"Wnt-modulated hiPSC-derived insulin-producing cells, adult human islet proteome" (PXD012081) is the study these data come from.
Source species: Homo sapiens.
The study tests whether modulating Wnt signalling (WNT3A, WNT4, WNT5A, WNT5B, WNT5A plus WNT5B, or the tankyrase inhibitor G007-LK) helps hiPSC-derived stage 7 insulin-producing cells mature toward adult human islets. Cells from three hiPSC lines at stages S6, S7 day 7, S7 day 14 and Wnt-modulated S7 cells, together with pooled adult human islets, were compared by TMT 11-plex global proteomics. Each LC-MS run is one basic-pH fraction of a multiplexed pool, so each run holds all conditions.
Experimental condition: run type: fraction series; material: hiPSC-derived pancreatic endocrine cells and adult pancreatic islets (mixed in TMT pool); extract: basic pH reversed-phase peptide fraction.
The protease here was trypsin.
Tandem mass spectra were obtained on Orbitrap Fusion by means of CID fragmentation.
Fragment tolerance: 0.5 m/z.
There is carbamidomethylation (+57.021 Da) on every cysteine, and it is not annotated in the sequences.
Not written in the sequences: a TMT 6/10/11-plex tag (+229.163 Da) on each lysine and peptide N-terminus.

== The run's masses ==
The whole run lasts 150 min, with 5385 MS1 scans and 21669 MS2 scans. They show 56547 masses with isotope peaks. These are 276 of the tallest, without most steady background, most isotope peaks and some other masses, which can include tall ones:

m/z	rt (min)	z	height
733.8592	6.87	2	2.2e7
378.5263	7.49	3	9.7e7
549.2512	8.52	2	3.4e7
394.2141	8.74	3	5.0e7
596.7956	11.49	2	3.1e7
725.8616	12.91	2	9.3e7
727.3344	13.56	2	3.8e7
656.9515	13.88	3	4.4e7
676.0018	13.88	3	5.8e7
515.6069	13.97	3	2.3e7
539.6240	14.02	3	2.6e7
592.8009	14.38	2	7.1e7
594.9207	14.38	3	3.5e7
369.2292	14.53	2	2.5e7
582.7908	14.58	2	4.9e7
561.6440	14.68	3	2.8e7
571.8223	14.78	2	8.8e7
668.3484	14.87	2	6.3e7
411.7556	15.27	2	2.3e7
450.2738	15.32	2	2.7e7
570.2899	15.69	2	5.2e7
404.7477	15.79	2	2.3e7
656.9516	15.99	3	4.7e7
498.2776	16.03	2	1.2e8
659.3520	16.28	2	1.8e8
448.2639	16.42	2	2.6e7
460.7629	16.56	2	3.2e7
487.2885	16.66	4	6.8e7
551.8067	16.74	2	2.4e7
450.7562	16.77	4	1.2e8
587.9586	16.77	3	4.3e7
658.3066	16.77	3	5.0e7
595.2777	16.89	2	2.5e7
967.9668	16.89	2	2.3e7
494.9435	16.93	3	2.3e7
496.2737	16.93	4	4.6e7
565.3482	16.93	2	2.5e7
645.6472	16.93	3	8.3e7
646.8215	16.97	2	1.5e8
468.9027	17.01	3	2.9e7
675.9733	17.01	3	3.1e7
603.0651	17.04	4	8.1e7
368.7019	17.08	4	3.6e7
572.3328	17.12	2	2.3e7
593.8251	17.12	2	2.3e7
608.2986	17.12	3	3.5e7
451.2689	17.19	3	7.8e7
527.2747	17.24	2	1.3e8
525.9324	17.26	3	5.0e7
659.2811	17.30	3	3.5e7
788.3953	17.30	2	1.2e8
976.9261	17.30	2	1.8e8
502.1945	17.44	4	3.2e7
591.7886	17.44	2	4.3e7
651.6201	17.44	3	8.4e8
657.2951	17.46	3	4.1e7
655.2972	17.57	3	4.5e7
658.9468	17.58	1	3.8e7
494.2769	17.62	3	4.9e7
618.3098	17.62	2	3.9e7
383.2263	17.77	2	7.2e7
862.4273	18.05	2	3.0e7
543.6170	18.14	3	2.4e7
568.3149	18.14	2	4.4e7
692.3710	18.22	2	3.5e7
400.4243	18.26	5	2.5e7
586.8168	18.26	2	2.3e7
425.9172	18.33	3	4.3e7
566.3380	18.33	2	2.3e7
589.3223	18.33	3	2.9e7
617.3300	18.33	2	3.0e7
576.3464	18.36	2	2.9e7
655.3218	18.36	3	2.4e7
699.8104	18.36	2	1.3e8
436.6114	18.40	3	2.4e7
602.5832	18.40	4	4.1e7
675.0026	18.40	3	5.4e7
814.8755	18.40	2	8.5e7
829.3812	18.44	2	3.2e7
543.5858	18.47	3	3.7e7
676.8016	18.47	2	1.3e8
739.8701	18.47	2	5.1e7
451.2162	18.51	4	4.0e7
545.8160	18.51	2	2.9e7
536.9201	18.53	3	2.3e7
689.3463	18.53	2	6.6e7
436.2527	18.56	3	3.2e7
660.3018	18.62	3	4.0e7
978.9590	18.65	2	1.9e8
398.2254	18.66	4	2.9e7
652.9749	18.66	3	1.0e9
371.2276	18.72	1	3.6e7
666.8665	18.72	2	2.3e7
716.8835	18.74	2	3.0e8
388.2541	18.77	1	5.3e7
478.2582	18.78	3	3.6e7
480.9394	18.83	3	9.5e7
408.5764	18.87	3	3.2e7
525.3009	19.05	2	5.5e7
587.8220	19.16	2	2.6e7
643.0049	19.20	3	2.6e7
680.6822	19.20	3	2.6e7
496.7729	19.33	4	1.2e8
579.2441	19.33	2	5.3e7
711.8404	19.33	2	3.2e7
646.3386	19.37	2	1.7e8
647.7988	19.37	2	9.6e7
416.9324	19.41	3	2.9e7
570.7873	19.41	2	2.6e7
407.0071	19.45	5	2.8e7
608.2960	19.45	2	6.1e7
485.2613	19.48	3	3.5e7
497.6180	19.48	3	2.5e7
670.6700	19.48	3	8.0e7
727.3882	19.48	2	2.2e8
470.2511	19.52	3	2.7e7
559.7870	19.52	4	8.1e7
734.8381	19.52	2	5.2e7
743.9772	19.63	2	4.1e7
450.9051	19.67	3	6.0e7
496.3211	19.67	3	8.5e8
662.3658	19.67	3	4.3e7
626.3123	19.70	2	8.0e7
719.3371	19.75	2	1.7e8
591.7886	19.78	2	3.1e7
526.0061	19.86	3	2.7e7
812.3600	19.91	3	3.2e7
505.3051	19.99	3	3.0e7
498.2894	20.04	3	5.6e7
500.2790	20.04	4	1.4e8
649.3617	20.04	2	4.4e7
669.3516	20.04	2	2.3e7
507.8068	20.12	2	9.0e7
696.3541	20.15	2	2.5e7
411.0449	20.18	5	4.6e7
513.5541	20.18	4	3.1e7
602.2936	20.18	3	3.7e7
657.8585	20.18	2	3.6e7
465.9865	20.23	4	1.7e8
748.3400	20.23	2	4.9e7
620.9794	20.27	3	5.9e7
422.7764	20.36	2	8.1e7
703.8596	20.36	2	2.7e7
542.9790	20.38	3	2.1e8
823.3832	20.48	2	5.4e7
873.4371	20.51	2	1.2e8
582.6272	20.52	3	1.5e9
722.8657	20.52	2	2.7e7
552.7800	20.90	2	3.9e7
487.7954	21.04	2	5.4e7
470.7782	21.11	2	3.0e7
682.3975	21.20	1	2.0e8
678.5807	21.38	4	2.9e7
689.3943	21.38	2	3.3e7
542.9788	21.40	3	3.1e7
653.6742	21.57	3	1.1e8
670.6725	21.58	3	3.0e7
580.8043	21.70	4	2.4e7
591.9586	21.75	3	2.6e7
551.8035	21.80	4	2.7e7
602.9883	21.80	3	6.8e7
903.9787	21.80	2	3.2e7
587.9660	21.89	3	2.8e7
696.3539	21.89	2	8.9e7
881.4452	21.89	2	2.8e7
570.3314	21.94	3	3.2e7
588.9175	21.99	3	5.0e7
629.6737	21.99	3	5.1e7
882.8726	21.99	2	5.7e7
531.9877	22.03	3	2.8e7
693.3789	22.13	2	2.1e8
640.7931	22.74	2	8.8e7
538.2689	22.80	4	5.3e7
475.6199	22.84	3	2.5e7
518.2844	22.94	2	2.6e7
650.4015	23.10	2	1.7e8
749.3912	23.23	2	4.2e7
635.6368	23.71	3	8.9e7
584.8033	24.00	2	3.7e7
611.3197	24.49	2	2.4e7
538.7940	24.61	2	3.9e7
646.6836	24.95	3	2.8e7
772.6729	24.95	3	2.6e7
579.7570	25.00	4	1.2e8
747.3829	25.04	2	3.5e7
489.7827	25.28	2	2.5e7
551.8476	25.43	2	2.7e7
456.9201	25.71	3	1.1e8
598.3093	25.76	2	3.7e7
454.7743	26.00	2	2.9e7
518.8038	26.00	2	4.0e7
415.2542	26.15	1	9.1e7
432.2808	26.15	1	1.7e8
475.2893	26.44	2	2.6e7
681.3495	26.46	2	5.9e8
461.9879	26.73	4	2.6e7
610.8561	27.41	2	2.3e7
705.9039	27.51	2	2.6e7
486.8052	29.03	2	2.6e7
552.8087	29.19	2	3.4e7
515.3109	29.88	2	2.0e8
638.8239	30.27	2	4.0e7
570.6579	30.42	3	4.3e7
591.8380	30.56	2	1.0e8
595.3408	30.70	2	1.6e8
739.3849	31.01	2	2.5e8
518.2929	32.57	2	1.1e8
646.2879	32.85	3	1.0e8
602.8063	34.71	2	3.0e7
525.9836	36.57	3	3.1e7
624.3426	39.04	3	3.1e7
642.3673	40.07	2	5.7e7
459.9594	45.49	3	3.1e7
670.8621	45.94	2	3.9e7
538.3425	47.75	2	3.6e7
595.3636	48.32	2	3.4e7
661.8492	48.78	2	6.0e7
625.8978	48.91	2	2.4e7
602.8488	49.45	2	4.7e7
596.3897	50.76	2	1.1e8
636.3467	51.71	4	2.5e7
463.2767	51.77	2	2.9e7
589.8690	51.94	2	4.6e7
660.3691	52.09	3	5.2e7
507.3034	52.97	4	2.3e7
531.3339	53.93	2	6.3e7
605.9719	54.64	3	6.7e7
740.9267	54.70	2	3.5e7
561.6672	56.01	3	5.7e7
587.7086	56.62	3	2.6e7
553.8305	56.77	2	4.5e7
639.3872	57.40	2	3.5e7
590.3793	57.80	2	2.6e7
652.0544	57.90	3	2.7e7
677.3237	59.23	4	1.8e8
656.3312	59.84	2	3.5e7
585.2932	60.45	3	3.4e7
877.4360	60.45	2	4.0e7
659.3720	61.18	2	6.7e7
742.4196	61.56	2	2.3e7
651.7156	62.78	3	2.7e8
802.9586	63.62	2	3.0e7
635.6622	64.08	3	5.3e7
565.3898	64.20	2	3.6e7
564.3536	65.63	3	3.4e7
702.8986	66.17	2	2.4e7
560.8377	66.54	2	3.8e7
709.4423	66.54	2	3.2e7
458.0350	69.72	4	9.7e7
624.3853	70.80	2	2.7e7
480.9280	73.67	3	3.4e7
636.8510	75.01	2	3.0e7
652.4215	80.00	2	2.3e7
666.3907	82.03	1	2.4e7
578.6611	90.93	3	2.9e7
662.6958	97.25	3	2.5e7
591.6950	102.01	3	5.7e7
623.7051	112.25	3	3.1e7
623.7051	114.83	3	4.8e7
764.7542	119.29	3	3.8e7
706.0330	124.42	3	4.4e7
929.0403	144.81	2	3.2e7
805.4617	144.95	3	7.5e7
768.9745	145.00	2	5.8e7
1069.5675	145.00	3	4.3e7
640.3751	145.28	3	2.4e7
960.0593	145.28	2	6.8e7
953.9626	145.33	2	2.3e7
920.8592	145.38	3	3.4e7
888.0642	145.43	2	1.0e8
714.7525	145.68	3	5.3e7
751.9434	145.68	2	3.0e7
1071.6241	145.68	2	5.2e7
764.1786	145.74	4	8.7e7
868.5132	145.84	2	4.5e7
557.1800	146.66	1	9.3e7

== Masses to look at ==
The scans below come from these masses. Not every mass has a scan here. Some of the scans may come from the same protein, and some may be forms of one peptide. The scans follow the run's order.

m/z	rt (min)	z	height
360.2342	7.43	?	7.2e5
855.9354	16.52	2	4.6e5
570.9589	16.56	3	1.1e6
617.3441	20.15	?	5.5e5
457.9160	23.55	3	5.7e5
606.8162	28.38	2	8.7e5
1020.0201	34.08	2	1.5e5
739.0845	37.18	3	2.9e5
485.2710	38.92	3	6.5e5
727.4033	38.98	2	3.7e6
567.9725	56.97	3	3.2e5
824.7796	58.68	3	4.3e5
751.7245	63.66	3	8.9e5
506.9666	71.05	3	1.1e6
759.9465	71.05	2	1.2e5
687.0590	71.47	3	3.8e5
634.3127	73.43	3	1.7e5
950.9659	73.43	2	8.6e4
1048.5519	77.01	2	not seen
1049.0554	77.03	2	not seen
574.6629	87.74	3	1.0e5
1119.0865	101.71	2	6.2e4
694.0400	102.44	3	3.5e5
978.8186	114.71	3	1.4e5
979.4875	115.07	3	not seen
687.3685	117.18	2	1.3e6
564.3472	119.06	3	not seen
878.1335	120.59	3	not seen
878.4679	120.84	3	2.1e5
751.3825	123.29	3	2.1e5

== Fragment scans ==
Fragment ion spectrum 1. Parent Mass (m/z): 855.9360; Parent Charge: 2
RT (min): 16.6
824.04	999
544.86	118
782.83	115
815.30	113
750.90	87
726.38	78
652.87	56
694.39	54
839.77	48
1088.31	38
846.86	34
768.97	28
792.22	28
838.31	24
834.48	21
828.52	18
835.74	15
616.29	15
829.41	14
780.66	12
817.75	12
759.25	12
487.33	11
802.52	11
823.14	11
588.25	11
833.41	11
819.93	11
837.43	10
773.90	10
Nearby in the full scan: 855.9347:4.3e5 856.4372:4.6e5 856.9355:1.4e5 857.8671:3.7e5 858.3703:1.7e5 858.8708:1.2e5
Leading candidate: EQEKDSEM(ox)LQ (99%)
What each peak is: 544.86: b5++; 652.87: b7++; 726.38: b8++; 782.83: b9++; 846.86: precursor-H2O++

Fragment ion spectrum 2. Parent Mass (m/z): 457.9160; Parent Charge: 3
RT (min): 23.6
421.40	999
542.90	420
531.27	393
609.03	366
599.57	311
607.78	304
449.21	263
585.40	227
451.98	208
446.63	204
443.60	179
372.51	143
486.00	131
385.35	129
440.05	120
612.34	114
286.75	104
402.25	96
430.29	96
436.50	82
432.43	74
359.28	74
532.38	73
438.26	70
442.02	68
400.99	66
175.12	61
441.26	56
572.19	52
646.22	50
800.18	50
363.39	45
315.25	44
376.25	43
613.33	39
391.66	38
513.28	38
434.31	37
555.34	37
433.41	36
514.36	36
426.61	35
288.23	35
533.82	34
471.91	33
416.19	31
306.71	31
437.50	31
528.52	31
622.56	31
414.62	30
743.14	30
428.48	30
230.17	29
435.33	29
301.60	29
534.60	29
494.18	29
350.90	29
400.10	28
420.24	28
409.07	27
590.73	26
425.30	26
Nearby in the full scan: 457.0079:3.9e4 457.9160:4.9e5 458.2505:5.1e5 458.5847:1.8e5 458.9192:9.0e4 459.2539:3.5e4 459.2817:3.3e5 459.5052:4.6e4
Leading candidate: WRGPDENIR (99%)
What each peak is: 175.12: y1+; 288.23: y2+; 402.25: y3+; 531.27: y4+; 646.22: y5+; 372.51: y6++; 416.19: b1+; 286.75: b2++; 421.40: b5++; 486.00: b6++; 542.90: b7++; 599.57: b8++; 385.35: y3-NH3+; 612.34: b3-NH3+; 451.98: precursor-H2O+++; 532.38: y4+ isotope; 613.33: b3-NH3+ isotope

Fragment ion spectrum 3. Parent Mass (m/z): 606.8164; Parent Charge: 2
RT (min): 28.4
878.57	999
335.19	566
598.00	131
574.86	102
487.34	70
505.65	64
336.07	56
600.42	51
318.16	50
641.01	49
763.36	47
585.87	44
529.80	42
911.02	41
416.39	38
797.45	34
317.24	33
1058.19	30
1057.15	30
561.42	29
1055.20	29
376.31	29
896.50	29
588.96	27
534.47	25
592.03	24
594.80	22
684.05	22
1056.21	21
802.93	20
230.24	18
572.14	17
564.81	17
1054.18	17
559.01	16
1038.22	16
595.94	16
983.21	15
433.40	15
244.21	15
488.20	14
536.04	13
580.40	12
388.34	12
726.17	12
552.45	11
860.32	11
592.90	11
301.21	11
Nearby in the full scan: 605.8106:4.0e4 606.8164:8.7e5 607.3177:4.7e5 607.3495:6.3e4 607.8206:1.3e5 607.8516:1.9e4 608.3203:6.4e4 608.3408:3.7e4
Leading candidate: SVALYDCR (99%)
What each peak is: 335.19: y2+; 797.45: y6+; 896.50: y7+; 317.24: b1+; 416.39: b2+; 487.34: b3+; 600.42: b4+; 763.36: b5+; 878.57: b6+; 318.16: y2-NH3+; 598.00: precursor-H2O++; 488.20: b3+ isotope

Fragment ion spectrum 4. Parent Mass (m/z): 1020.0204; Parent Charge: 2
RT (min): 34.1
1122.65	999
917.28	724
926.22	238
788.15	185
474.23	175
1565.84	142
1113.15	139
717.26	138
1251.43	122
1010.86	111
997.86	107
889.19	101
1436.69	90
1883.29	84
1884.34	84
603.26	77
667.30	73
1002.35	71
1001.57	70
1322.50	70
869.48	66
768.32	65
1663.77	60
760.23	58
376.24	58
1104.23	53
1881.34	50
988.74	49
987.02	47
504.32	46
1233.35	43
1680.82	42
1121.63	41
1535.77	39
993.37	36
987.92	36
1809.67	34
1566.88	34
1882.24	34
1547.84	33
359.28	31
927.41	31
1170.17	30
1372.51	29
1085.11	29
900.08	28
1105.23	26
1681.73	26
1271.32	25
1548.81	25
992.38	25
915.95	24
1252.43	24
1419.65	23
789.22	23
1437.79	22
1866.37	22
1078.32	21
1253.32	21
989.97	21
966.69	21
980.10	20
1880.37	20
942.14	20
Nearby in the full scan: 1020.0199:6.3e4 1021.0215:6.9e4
Leading candidate: EDENAEPVGTTYQK (99%)
What each peak is: 376.24: y1+; 504.32: y2+; 667.30: y3+; 768.32: y4+; 869.48: y5+; 926.22: y6+; 1122.65: y8+; 1251.43: y9+; 1436.69: y11+; 1565.84: y12+; 1680.82: y13+; 474.23: b2+; 603.26: b3+; 717.26: b4+; 788.15: b5+; 917.28: b6+; 1372.51: b11+; 1535.77: b12+; 1419.65: y11-NH3+; 1547.84: y12-H2O+; 760.23: a5+; 889.19: a6+; 1010.86: precursor-H2O++; 789.22: b5+ isotope; 927.41: y6+ isotope; 1252.43: y9+ isotope; 1437.79: y11+ isotope; 1566.88: y12+ isotope; 1681.73: y13+ isotope

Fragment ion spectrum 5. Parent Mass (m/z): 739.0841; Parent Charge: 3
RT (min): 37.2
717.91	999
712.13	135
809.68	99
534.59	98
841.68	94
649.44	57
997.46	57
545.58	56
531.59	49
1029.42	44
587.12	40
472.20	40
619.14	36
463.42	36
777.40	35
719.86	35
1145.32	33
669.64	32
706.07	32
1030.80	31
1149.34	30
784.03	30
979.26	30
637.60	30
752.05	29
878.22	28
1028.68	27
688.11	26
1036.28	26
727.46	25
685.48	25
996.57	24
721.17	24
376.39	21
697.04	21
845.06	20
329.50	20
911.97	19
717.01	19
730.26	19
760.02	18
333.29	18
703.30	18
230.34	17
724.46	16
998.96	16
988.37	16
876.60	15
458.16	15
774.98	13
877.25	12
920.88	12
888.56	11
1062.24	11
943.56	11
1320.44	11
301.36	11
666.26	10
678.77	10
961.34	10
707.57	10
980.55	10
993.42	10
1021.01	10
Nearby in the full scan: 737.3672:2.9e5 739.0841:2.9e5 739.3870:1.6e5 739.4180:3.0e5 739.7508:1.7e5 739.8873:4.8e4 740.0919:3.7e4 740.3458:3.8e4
Leading candidate: VKQQFM(ox)TTQDASK (99%)
What each peak is: 376.39: y1+; 463.42: y2+; 534.59: y3+; 649.44: y4+; 777.40: y5+; 637.60: y9++; 545.58: b5++; 619.14: b6++; 784.03: b9++; 841.68: b10++

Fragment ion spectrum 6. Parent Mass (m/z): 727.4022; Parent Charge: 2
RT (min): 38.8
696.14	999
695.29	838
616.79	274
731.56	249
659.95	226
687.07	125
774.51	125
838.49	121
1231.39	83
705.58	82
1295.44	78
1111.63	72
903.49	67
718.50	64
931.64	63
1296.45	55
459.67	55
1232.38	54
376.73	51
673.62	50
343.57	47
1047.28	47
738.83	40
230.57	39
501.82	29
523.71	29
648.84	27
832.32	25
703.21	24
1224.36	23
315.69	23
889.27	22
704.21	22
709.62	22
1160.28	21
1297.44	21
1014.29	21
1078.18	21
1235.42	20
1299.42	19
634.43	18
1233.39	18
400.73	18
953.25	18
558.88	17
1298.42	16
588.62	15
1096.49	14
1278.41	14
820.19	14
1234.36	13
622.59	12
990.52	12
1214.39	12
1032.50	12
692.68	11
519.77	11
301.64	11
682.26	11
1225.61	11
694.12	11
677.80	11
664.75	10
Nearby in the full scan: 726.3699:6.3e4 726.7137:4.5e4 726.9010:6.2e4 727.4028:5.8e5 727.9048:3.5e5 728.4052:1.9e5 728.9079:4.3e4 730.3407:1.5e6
Leading candidate: LGTDDTVM(ox)K (99%)
What each peak is: 376.73: y1+; 523.71: y2+; 838.49: y5+; 1111.63: y8+; 343.57: b1+; 616.79: b4+; 731.56: b5+; 931.64: b7+; 705.58: y4-H2O+

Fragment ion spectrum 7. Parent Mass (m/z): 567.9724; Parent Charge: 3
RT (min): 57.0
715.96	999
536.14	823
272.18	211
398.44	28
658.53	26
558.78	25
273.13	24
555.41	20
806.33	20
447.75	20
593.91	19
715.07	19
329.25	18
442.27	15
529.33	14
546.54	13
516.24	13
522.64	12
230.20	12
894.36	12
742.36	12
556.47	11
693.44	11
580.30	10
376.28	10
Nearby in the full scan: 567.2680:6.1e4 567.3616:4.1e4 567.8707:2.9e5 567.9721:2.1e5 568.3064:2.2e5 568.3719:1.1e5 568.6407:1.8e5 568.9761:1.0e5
Leading candidate: LTTLHVYEEDPR (99%)
What each peak is: 272.18: y2+; 398.44: b5++; 715.96: b10++

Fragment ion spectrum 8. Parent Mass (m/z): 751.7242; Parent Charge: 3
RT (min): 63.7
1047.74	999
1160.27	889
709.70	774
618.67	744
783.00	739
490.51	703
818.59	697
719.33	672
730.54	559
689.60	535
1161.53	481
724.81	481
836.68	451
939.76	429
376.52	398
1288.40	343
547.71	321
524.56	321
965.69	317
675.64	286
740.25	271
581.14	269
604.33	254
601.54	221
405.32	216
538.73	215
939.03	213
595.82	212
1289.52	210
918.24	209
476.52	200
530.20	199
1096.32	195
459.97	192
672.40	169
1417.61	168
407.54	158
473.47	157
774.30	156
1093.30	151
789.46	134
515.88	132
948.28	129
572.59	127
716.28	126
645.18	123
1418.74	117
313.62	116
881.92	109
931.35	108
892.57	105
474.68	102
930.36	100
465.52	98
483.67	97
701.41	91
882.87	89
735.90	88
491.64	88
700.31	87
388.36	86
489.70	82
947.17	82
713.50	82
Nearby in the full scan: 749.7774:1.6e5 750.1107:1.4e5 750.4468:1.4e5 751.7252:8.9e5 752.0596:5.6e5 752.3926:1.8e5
Leading candidate: VFAQNEEIQEM(ox)AQNK (99%)
What each peak is: 376.52: y1+; 490.51: y2+; 618.67: y3+; 689.60: y4+; 836.68: y5+; 965.69: y6+; 483.67: y6++; 547.71: y7++; 476.52: b2+; 675.64: b4+; 1047.74: b7+; 524.56: b7++; 581.14: b8++; 645.18: b9++; 709.70: b10++; 783.00: b11++; 939.76: b14++; 473.47: y2-NH3+; 601.54: y3-NH3+; 774.30: b11-H2O++; 818.59: b12++ or y5-H2O+; 491.64: y2+ isotope

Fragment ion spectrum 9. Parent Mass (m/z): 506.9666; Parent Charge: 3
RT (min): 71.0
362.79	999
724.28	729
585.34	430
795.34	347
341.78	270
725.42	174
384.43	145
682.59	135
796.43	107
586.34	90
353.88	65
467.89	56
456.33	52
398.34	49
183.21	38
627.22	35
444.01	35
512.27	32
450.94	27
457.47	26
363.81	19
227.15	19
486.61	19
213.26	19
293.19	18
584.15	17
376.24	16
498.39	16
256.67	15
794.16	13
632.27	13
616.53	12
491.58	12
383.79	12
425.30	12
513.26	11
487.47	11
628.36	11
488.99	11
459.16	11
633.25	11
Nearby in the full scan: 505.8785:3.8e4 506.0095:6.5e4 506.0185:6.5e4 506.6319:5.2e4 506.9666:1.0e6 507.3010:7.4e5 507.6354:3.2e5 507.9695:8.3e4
Leading candidate: LIEPIPDSHIR (99%)
What each peak is: 512.27: y4+; 627.22: y5+; 724.28: y6+; 362.79: y6++; 467.89: y8++; 456.33: b2+; 585.34: b3+; 682.59: b4+; 341.78: b4++; 795.34: b5+; 398.34: b5++; 353.88: y6-H2O++; 513.26: y4+ isotope; 586.34: b3+ isotope; 628.36: y5+ isotope; 725.42: y6+ isotope; 796.43: b5+ isotope

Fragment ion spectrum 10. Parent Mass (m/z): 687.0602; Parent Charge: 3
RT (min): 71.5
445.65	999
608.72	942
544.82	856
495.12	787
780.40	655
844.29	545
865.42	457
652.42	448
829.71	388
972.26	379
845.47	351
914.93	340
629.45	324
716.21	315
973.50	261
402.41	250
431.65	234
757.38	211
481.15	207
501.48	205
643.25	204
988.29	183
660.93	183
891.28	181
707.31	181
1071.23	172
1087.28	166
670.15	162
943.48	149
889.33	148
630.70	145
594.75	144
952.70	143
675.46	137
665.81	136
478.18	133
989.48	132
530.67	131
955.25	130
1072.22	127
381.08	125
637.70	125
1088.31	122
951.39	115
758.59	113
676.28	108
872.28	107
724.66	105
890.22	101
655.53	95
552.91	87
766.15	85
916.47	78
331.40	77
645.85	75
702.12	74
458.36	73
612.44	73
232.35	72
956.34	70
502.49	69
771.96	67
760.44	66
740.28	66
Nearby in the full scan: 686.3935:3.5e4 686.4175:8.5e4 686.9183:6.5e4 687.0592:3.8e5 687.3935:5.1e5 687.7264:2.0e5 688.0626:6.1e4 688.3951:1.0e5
Leading candidate: RFVQEVVQSQQVAVGR (99%)
What each peak is: 331.40: y3+; 402.41: y4+; 501.48: y5+; 629.45: y6+; 757.38: y7+; 844.29: y8+; 972.26: y9+; 760.44: b4+; 889.33: b5+; 445.65: b5++; 495.12: b6++; 544.82: b7++; 608.72: b8++; 716.21: b10++; 780.40: b11++; 829.71: b12++; 865.42: b13++; 914.93: b14++; 943.48: b15++; 612.44: y6-NH3+; 740.28: y7-NH3+; 502.49: y5+ isotope; 845.47: y8+ isotope; 890.22: b5+ isotope

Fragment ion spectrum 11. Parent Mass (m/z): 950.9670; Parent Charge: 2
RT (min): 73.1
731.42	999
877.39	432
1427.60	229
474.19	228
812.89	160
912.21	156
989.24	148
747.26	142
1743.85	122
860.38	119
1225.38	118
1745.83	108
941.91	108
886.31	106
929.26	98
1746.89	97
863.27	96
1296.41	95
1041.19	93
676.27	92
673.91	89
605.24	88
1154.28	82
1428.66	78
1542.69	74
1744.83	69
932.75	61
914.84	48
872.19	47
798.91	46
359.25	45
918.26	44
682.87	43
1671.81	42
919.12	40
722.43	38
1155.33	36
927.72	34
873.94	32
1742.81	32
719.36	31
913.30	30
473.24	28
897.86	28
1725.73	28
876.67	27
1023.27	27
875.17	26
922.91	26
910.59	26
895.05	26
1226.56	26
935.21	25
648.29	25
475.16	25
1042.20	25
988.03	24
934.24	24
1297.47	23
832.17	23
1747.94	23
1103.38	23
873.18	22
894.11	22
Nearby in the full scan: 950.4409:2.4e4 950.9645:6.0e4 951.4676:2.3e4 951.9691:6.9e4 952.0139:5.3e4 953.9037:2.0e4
Leading candidate: EDMAALEKDYEE (99%)
What each peak is: 912.21: y5+; 1041.19: y6+; 1154.28: y7+; 1225.38: y8+; 1296.41: y9+; 1427.60: y10+; 1542.69: y11+; 359.25: b1+; 474.19: b2+; 605.24: b3+; 676.27: b4+; 747.26: b5+; 860.38: b6+; 989.24: b7+; 673.91: b8++; 731.42: b9++; 812.89: b10++; 877.39: b11++; 1023.27: y6-H2O+; 648.29: a4+; 719.36: a5+; 1725.73: a11+; 941.91: precursor-H2O++; 475.16: b2+ isotope; 913.30: y5+ isotope; 1042.20: y6+ isotope; 1155.33: y7+ isotope; 1226.56: y8+ isotope; 1297.47: y9+ isotope; 1428.66: y10+ isotope

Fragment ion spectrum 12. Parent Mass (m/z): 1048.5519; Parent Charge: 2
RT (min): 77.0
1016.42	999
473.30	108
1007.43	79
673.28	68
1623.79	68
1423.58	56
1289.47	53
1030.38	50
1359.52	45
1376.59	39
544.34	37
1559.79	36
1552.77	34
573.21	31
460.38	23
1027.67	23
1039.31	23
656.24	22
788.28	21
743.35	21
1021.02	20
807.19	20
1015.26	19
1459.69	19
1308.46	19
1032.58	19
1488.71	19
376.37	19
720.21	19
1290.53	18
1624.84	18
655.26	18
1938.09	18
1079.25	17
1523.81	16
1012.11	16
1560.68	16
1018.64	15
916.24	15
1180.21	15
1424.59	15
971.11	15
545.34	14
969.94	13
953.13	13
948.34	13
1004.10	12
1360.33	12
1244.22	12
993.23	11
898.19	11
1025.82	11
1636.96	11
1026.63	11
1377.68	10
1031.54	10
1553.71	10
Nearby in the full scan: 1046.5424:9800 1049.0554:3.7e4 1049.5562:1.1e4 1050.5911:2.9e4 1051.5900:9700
Leading candidate: TEIM(ox)SPLYQDEAPK (99%)
What each peak is: 473.30: y2+; 544.34: y3+; 673.28: y4+; 788.28: y5+; 1289.47: y9+; 1376.59: y10+; 460.38: b2+; 573.21: b3+; 1423.58: b10+; 1552.77: b11+; 1623.79: b12+; 656.24: y4-NH3+; 1359.52: y10-NH3+; 1039.31: precursor-H2O++; 1360.33: y10-NH3+ isotope; 1377.68: y10+ isotope; 1424.59: b10+ isotope; 1553.71: b11+ isotope; 1624.84: b12+ isotope

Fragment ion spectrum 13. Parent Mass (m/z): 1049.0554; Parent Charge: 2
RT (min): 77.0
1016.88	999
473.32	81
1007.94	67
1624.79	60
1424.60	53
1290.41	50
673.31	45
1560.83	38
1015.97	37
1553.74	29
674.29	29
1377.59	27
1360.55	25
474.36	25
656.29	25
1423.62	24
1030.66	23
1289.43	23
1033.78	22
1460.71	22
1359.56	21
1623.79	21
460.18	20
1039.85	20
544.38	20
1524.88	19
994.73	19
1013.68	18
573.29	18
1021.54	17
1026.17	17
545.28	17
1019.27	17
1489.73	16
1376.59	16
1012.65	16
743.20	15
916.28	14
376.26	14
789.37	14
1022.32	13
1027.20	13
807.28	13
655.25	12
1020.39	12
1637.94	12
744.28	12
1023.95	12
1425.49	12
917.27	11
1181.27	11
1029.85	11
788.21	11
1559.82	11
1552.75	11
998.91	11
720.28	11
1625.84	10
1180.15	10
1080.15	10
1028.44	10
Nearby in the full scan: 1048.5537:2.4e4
Leading candidate: TEIM(ox)SPLYQDEAPK isolated at M+1 (90%); TEIM(ox)SPLYQ(deam)DEAPK (5%)
What each peak is for the first candidate: 473.32: y2+; 544.38: y3+; 673.31: y4+; 460.18: b2+; 1423.62: b10+; 1623.79: b12+; 656.29: y4-NH3+; 1359.56: y10-NH3+; 1290.41: b9-H2O+; 474.36: y2+ isotope

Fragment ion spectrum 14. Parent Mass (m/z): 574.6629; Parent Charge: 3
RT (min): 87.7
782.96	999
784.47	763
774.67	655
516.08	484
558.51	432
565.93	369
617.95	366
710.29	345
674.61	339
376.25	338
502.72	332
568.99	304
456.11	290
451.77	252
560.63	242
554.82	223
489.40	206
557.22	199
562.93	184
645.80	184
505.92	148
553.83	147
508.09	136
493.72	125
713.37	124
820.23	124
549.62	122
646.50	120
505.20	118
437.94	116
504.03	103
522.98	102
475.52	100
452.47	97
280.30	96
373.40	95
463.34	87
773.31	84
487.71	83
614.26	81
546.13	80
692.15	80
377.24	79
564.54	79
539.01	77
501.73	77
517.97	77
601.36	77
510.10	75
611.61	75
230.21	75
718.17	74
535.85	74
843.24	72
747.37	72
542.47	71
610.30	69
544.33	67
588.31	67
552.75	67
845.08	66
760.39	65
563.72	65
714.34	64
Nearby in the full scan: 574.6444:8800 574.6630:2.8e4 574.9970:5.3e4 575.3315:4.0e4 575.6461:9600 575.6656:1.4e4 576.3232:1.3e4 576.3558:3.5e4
Leading candidate: KWEQIFQER (95%)
What each peak is: 820.23: y6+; 475.52: y7++; 773.31: b2+; 451.77: b3++; 516.08: b4++; 645.80: b6++; 710.29: b7++; 774.67: b8++

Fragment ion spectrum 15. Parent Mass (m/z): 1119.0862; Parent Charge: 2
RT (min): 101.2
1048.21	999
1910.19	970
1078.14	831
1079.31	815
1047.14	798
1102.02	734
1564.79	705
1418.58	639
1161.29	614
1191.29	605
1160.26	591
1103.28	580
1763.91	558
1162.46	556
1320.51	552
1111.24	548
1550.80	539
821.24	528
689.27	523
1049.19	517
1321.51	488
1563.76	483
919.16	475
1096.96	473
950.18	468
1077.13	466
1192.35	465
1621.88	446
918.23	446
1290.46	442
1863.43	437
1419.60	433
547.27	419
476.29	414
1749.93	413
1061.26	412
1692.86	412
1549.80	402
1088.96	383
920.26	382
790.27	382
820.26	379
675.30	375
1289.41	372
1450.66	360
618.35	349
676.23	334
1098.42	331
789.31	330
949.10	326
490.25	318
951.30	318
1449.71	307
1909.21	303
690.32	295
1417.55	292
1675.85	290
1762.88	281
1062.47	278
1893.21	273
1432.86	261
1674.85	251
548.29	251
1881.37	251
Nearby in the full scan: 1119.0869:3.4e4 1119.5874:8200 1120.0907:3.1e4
Relative to scan 8, this peptide measures about 15.99 Da lighter. Recurring here: that scan's b2+, b4+, y2+, y3+ and y4+. Shifted by that mass: scan 8's y5+ to 820.26.
Leading candidate: VFAQNEEIQEMAQNK (99%)
What each peak is: 490.25: y2+; 618.35: y3+; 689.27: y4+; 820.26: y5+; 949.10: y6+; 1077.13: y7+; 476.29: b2+; 547.27: b3+; 675.30: b4+; 789.31: b5+; 918.23: b6+; 1047.14: b7+; 1160.26: b8+; 1417.55: b10+; 690.32: y4+ isotope

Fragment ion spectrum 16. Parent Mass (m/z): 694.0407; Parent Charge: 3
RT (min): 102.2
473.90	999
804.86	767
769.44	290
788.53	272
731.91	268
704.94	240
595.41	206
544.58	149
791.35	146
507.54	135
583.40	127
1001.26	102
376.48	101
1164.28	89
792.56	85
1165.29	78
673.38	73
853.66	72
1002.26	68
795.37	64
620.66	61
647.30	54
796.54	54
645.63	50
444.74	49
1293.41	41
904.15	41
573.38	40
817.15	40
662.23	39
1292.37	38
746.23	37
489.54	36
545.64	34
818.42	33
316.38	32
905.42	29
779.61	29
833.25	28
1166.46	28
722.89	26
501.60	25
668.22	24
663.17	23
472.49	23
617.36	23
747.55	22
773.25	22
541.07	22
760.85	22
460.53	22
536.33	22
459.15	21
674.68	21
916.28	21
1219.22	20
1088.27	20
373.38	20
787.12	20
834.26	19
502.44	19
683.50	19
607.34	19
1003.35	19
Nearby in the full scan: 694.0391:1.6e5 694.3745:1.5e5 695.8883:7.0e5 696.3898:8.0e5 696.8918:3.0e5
Compared with scan 12, the neutral mass is about 15.99 Da lighter. Recurring here: that scan's b3+, y3+, y4+ and y5+.
Leading candidate: TEIMSPLYQDEAPK (99%)
What each peak is: 376.48: y1+; 544.58: y3+; 673.38: y4+; 788.53: y5+; 573.38: b3+; 791.35: b5+; 804.86: b12++; 545.64: y3+ isotope

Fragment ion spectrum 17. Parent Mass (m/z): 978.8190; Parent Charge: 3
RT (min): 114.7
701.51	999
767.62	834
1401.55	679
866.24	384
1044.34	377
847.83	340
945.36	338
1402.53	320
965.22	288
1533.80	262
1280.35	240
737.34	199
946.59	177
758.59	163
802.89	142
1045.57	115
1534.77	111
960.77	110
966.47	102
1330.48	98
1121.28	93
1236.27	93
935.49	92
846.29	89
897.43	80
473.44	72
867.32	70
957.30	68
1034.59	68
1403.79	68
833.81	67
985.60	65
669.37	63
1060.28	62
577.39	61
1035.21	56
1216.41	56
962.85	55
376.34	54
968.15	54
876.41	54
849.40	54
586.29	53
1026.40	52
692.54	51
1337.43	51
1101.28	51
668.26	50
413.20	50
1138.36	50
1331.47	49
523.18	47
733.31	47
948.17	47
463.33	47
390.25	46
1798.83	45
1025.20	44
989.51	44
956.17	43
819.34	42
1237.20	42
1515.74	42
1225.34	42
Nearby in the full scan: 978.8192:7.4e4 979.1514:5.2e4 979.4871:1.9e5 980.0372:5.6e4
Leading candidate: CPVM(ox)LVVGDNAPAEDGVVECNSK (99%)
What each peak is: 463.33: y2+; 737.34: y4+; 866.24: y5+; 965.22: y6+; 1121.28: y8+; 1533.80: y12+; 767.62: y12++; 802.89: y13++; 586.29: b3+; 733.31: b4+; 846.29: b5+; 945.36: b6+; 1044.34: b7+; 1216.41: b9+; 1330.48: b10+; 1401.55: b11+; 701.51: b11++; 935.49: b16++; 985.60: b17++; 1280.35: b22++; 758.59: y12-H2O++ or y12-NH3++; 1236.27: y9+ or b21++; 867.32: y5+ isotope; 1331.47: b10+ isotope; 1402.53: b11+ isotope; 1534.77: y12+ isotope

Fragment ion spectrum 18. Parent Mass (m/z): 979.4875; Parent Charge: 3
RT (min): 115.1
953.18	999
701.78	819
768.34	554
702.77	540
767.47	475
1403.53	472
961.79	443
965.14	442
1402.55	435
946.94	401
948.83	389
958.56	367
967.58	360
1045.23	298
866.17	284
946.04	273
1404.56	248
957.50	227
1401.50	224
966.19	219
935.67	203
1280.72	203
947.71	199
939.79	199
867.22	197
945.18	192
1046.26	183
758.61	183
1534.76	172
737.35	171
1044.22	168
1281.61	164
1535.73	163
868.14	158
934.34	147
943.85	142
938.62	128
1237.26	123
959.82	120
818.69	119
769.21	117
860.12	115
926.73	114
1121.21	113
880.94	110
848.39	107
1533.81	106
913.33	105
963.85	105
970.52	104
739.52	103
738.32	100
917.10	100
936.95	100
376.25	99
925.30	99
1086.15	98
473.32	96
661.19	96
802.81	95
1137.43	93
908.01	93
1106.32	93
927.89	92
Leading candidate: CPVM(ox)LVVGDNAPAEDGVVECNSK isolated at M+2 (80%); CP(ox)VMLVVGDNAPAEDGVVECNSK isolated at M+2 (10%); CPVM(ox)LVVGDN(deam)APAEDGVVECNSK isolated at M+1 (10%)
What each peak is for the first candidate: 376.25: y1+; 737.35: y4+; 866.17: y5+; 965.14: y6+; 1121.21: y8+; 767.47: y12++; 802.81: y13++; 860.12: y14++; 917.10: y15++; 946.04: y16++; 1045.23: y18++; 945.18: b6+; 1044.22: b7+; 1401.50: b11+; 701.78: b11++; 935.67: b16++; 926.73: b16-H2O++; 738.32: y4+ isotope; 867.22: y5+ isotope; 966.19: y6+ isotope

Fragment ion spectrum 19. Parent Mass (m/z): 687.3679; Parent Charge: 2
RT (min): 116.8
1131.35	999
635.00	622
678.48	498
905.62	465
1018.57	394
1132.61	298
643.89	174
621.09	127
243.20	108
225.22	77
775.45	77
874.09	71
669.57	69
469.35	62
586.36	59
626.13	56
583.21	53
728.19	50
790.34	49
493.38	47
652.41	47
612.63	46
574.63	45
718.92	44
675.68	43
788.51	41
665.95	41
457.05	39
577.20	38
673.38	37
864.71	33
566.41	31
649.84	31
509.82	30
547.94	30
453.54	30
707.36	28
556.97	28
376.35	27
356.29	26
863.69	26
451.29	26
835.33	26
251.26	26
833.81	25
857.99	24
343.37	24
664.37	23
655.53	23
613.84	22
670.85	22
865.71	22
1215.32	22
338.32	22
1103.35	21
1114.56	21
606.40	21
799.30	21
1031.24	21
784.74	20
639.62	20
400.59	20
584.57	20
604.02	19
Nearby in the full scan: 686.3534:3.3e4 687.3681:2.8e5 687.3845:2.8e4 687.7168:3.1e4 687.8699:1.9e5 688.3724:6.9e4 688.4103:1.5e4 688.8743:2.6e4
Leading candidate: INEGFDLLHS (99%)
What each peak is: 243.20: y2+; 356.29: y3+; 469.35: y4+; 788.51: y7+; 343.37: b1+; 586.36: b3+; 790.34: b5+; 905.62: b6+; 1018.57: b7+; 1131.35: b8+; 635.00: b9++; 225.22: y2-H2O+; 451.29: y4-H2O+; 566.41: y5-H2O+; 1114.56: b8-NH3+; 678.48: precursor-H2O++

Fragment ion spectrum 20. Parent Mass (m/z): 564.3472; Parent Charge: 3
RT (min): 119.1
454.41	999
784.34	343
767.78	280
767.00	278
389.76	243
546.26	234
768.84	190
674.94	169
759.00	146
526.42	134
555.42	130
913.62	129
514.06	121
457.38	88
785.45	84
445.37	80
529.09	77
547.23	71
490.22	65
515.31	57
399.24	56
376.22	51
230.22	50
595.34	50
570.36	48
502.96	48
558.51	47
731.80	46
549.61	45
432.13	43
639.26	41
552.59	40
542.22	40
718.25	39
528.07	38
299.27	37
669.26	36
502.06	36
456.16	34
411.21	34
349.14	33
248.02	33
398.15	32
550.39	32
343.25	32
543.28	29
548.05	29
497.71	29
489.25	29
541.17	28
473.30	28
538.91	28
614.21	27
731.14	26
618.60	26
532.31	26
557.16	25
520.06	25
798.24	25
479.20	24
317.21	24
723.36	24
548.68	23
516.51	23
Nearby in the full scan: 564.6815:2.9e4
Leading candidate: ILNVDEFVKR (99%)
What each peak is: 532.31: y2+; 389.76: y4++; 454.41: y5++; 674.94: y9++; 343.25: b1+; 570.36: b3+; 784.34: b5+; 913.62: b6+; 457.38: b6++; 759.00: b9++; 445.37: y5-H2O++; 785.45: b5+ isotope

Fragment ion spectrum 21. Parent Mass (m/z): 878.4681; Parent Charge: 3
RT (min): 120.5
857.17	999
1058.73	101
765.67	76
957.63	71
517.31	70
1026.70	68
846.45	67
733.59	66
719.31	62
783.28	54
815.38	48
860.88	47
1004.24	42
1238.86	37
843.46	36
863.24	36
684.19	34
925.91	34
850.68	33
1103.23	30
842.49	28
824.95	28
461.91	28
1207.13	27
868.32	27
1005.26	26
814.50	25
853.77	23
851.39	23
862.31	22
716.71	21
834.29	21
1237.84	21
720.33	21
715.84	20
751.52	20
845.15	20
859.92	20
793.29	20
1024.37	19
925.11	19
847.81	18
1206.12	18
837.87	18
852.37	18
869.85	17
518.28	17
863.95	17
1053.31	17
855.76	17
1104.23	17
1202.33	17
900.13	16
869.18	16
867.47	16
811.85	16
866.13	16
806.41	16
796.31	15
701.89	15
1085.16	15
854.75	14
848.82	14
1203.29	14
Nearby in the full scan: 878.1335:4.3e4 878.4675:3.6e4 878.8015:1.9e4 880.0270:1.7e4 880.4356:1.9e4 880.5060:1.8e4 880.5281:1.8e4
Leading candidate: YATKPM(ox)TYVVGIDSDGWVR isolated at M+1 (65%); YATKP(ox)MTYVVGIDSDGWVR isolated at M+1 (35%)
What each peak is for the first candidate: 517.31: y4+; 719.31: y6+; 834.29: y7+; 1004.24: y9+; 843.46: b11++; 957.63: b13++; 1058.73: b15++; 518.28: y4+ isotope; 720.33: y6+ isotope; 1005.26: y9+ isotope

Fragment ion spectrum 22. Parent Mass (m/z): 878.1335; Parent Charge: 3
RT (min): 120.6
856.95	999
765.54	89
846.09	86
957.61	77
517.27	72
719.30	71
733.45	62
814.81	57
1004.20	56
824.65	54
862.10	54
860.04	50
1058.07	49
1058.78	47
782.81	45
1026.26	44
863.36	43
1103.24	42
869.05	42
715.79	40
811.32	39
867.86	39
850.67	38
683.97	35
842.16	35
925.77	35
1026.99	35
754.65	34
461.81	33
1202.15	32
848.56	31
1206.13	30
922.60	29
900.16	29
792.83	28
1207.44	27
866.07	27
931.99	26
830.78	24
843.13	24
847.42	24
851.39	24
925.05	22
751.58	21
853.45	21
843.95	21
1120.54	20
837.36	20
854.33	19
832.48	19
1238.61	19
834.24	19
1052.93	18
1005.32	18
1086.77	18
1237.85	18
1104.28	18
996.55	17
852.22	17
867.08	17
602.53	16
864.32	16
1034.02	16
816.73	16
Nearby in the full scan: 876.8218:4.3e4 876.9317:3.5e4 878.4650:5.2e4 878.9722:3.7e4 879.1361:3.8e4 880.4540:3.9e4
Leading candidate: YATKPM(ox)TYVVGIDSDGWVR (99%)
What each peak is: 517.27: y4+; 719.30: y6+; 1004.20: y9+; 922.60: b4+; 765.54: b9++; 814.81: b10++; 957.61: b13++; 1005.32: y9+ isotope

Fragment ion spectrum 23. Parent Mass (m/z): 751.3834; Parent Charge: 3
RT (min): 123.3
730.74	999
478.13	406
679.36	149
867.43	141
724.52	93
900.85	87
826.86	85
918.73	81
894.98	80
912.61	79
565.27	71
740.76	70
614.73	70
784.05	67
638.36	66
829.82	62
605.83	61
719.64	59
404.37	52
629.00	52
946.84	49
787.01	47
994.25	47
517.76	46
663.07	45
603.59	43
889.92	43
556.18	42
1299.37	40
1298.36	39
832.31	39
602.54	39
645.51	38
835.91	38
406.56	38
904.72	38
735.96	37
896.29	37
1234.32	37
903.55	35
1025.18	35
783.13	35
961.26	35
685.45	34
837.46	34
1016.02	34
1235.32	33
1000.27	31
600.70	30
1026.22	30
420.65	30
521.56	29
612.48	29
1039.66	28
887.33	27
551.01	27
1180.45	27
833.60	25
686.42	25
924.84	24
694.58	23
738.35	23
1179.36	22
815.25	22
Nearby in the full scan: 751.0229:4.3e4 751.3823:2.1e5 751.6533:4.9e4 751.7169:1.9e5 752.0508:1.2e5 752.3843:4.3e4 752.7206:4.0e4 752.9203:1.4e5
Leading candidate: RENPLDSSVEFM(ox)QIWR (99%)
What each peak is: 478.13: b6++; 1039.66: b15++

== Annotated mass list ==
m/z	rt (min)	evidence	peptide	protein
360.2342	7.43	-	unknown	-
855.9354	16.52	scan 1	EQEKDSEM(ox)LQ	ARID2
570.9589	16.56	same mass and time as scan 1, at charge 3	EQEKDSEM(ox)LQ	ARID2
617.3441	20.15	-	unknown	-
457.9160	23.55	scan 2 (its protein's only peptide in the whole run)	WRGPDENIR	TRMT11 (rests on one peptide)
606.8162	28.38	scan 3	SVALYDCR	PWP1
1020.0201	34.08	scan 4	EDENAEPVGTTYQK	DBN1
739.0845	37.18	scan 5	VKQQFM(ox)TTQDASK	SCGN
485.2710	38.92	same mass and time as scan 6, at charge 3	LGTDDTVM(ox)K	SCGN
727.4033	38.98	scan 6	LGTDDTVM(ox)K	SCGN
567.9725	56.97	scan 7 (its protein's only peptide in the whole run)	LTTLHVYEEDPR	ANKZF1 (rests on one peptide)
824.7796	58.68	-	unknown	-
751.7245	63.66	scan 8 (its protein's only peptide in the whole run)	VFAQNEEIQEM(ox)AQNK	AGR3 (rests on one peptide)
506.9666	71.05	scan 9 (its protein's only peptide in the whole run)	LIEPIPDSHIR	MID1 (rests on one peptide)
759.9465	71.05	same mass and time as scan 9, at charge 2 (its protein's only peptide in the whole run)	LIEPIPDSHIR	MID1 (rests on one peptide)
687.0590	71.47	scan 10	RFVQEVVQSQQVAVGR	ARHGEF1
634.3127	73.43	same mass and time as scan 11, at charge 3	EDMAALEKDYEE	TUBA1A (or a close relative)
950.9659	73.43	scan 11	EDMAALEKDYEE	TUBA1A (or a close relative)
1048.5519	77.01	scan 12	TEIM(ox)SPLYQDEAPK	FTSJ3
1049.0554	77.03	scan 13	TEIM(ox)SPLYQDEAPK isolated at M+1	FTSJ3
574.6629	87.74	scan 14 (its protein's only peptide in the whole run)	KWEQIFQER	RNF169 (rests on one peptide)
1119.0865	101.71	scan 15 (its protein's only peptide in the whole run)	VFAQNEEIQEMAQNK	AGR3 (rests on one peptide)
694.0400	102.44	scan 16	TEIMSPLYQDEAPK	FTSJ3
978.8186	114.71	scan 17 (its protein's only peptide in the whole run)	CPVM(ox)LVVGDNAPAEDGVVECNSK	NDRG4 (rests on one peptide)
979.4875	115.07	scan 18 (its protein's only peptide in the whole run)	CPVM(ox)LVVGDNAPAEDGVVECNSK isolated at M+2 (modification uncertain)	NDRG4 (rests on one peptide)
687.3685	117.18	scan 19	INEGFDLLHS	ADH1B (or a close relative)
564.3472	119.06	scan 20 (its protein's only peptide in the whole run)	ILNVDEFVKR	INTS7 (rests on one peptide)
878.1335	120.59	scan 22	YATKPM(ox)TYVVGIDSDGWVR	XPC
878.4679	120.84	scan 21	YATKPM(ox)TYVVGIDSDGWVR isolated at M+1 (site uncertain)	XPC
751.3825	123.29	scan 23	RENPLDSSVEFM(ox)QIWR	SCGN

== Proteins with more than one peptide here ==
- Scans 5, 6 and 23: 3 peptides of Secretagogin (SCGN, O76038). These scans cover residues 48-56, 62-74 and 100-115 of its 276 residues.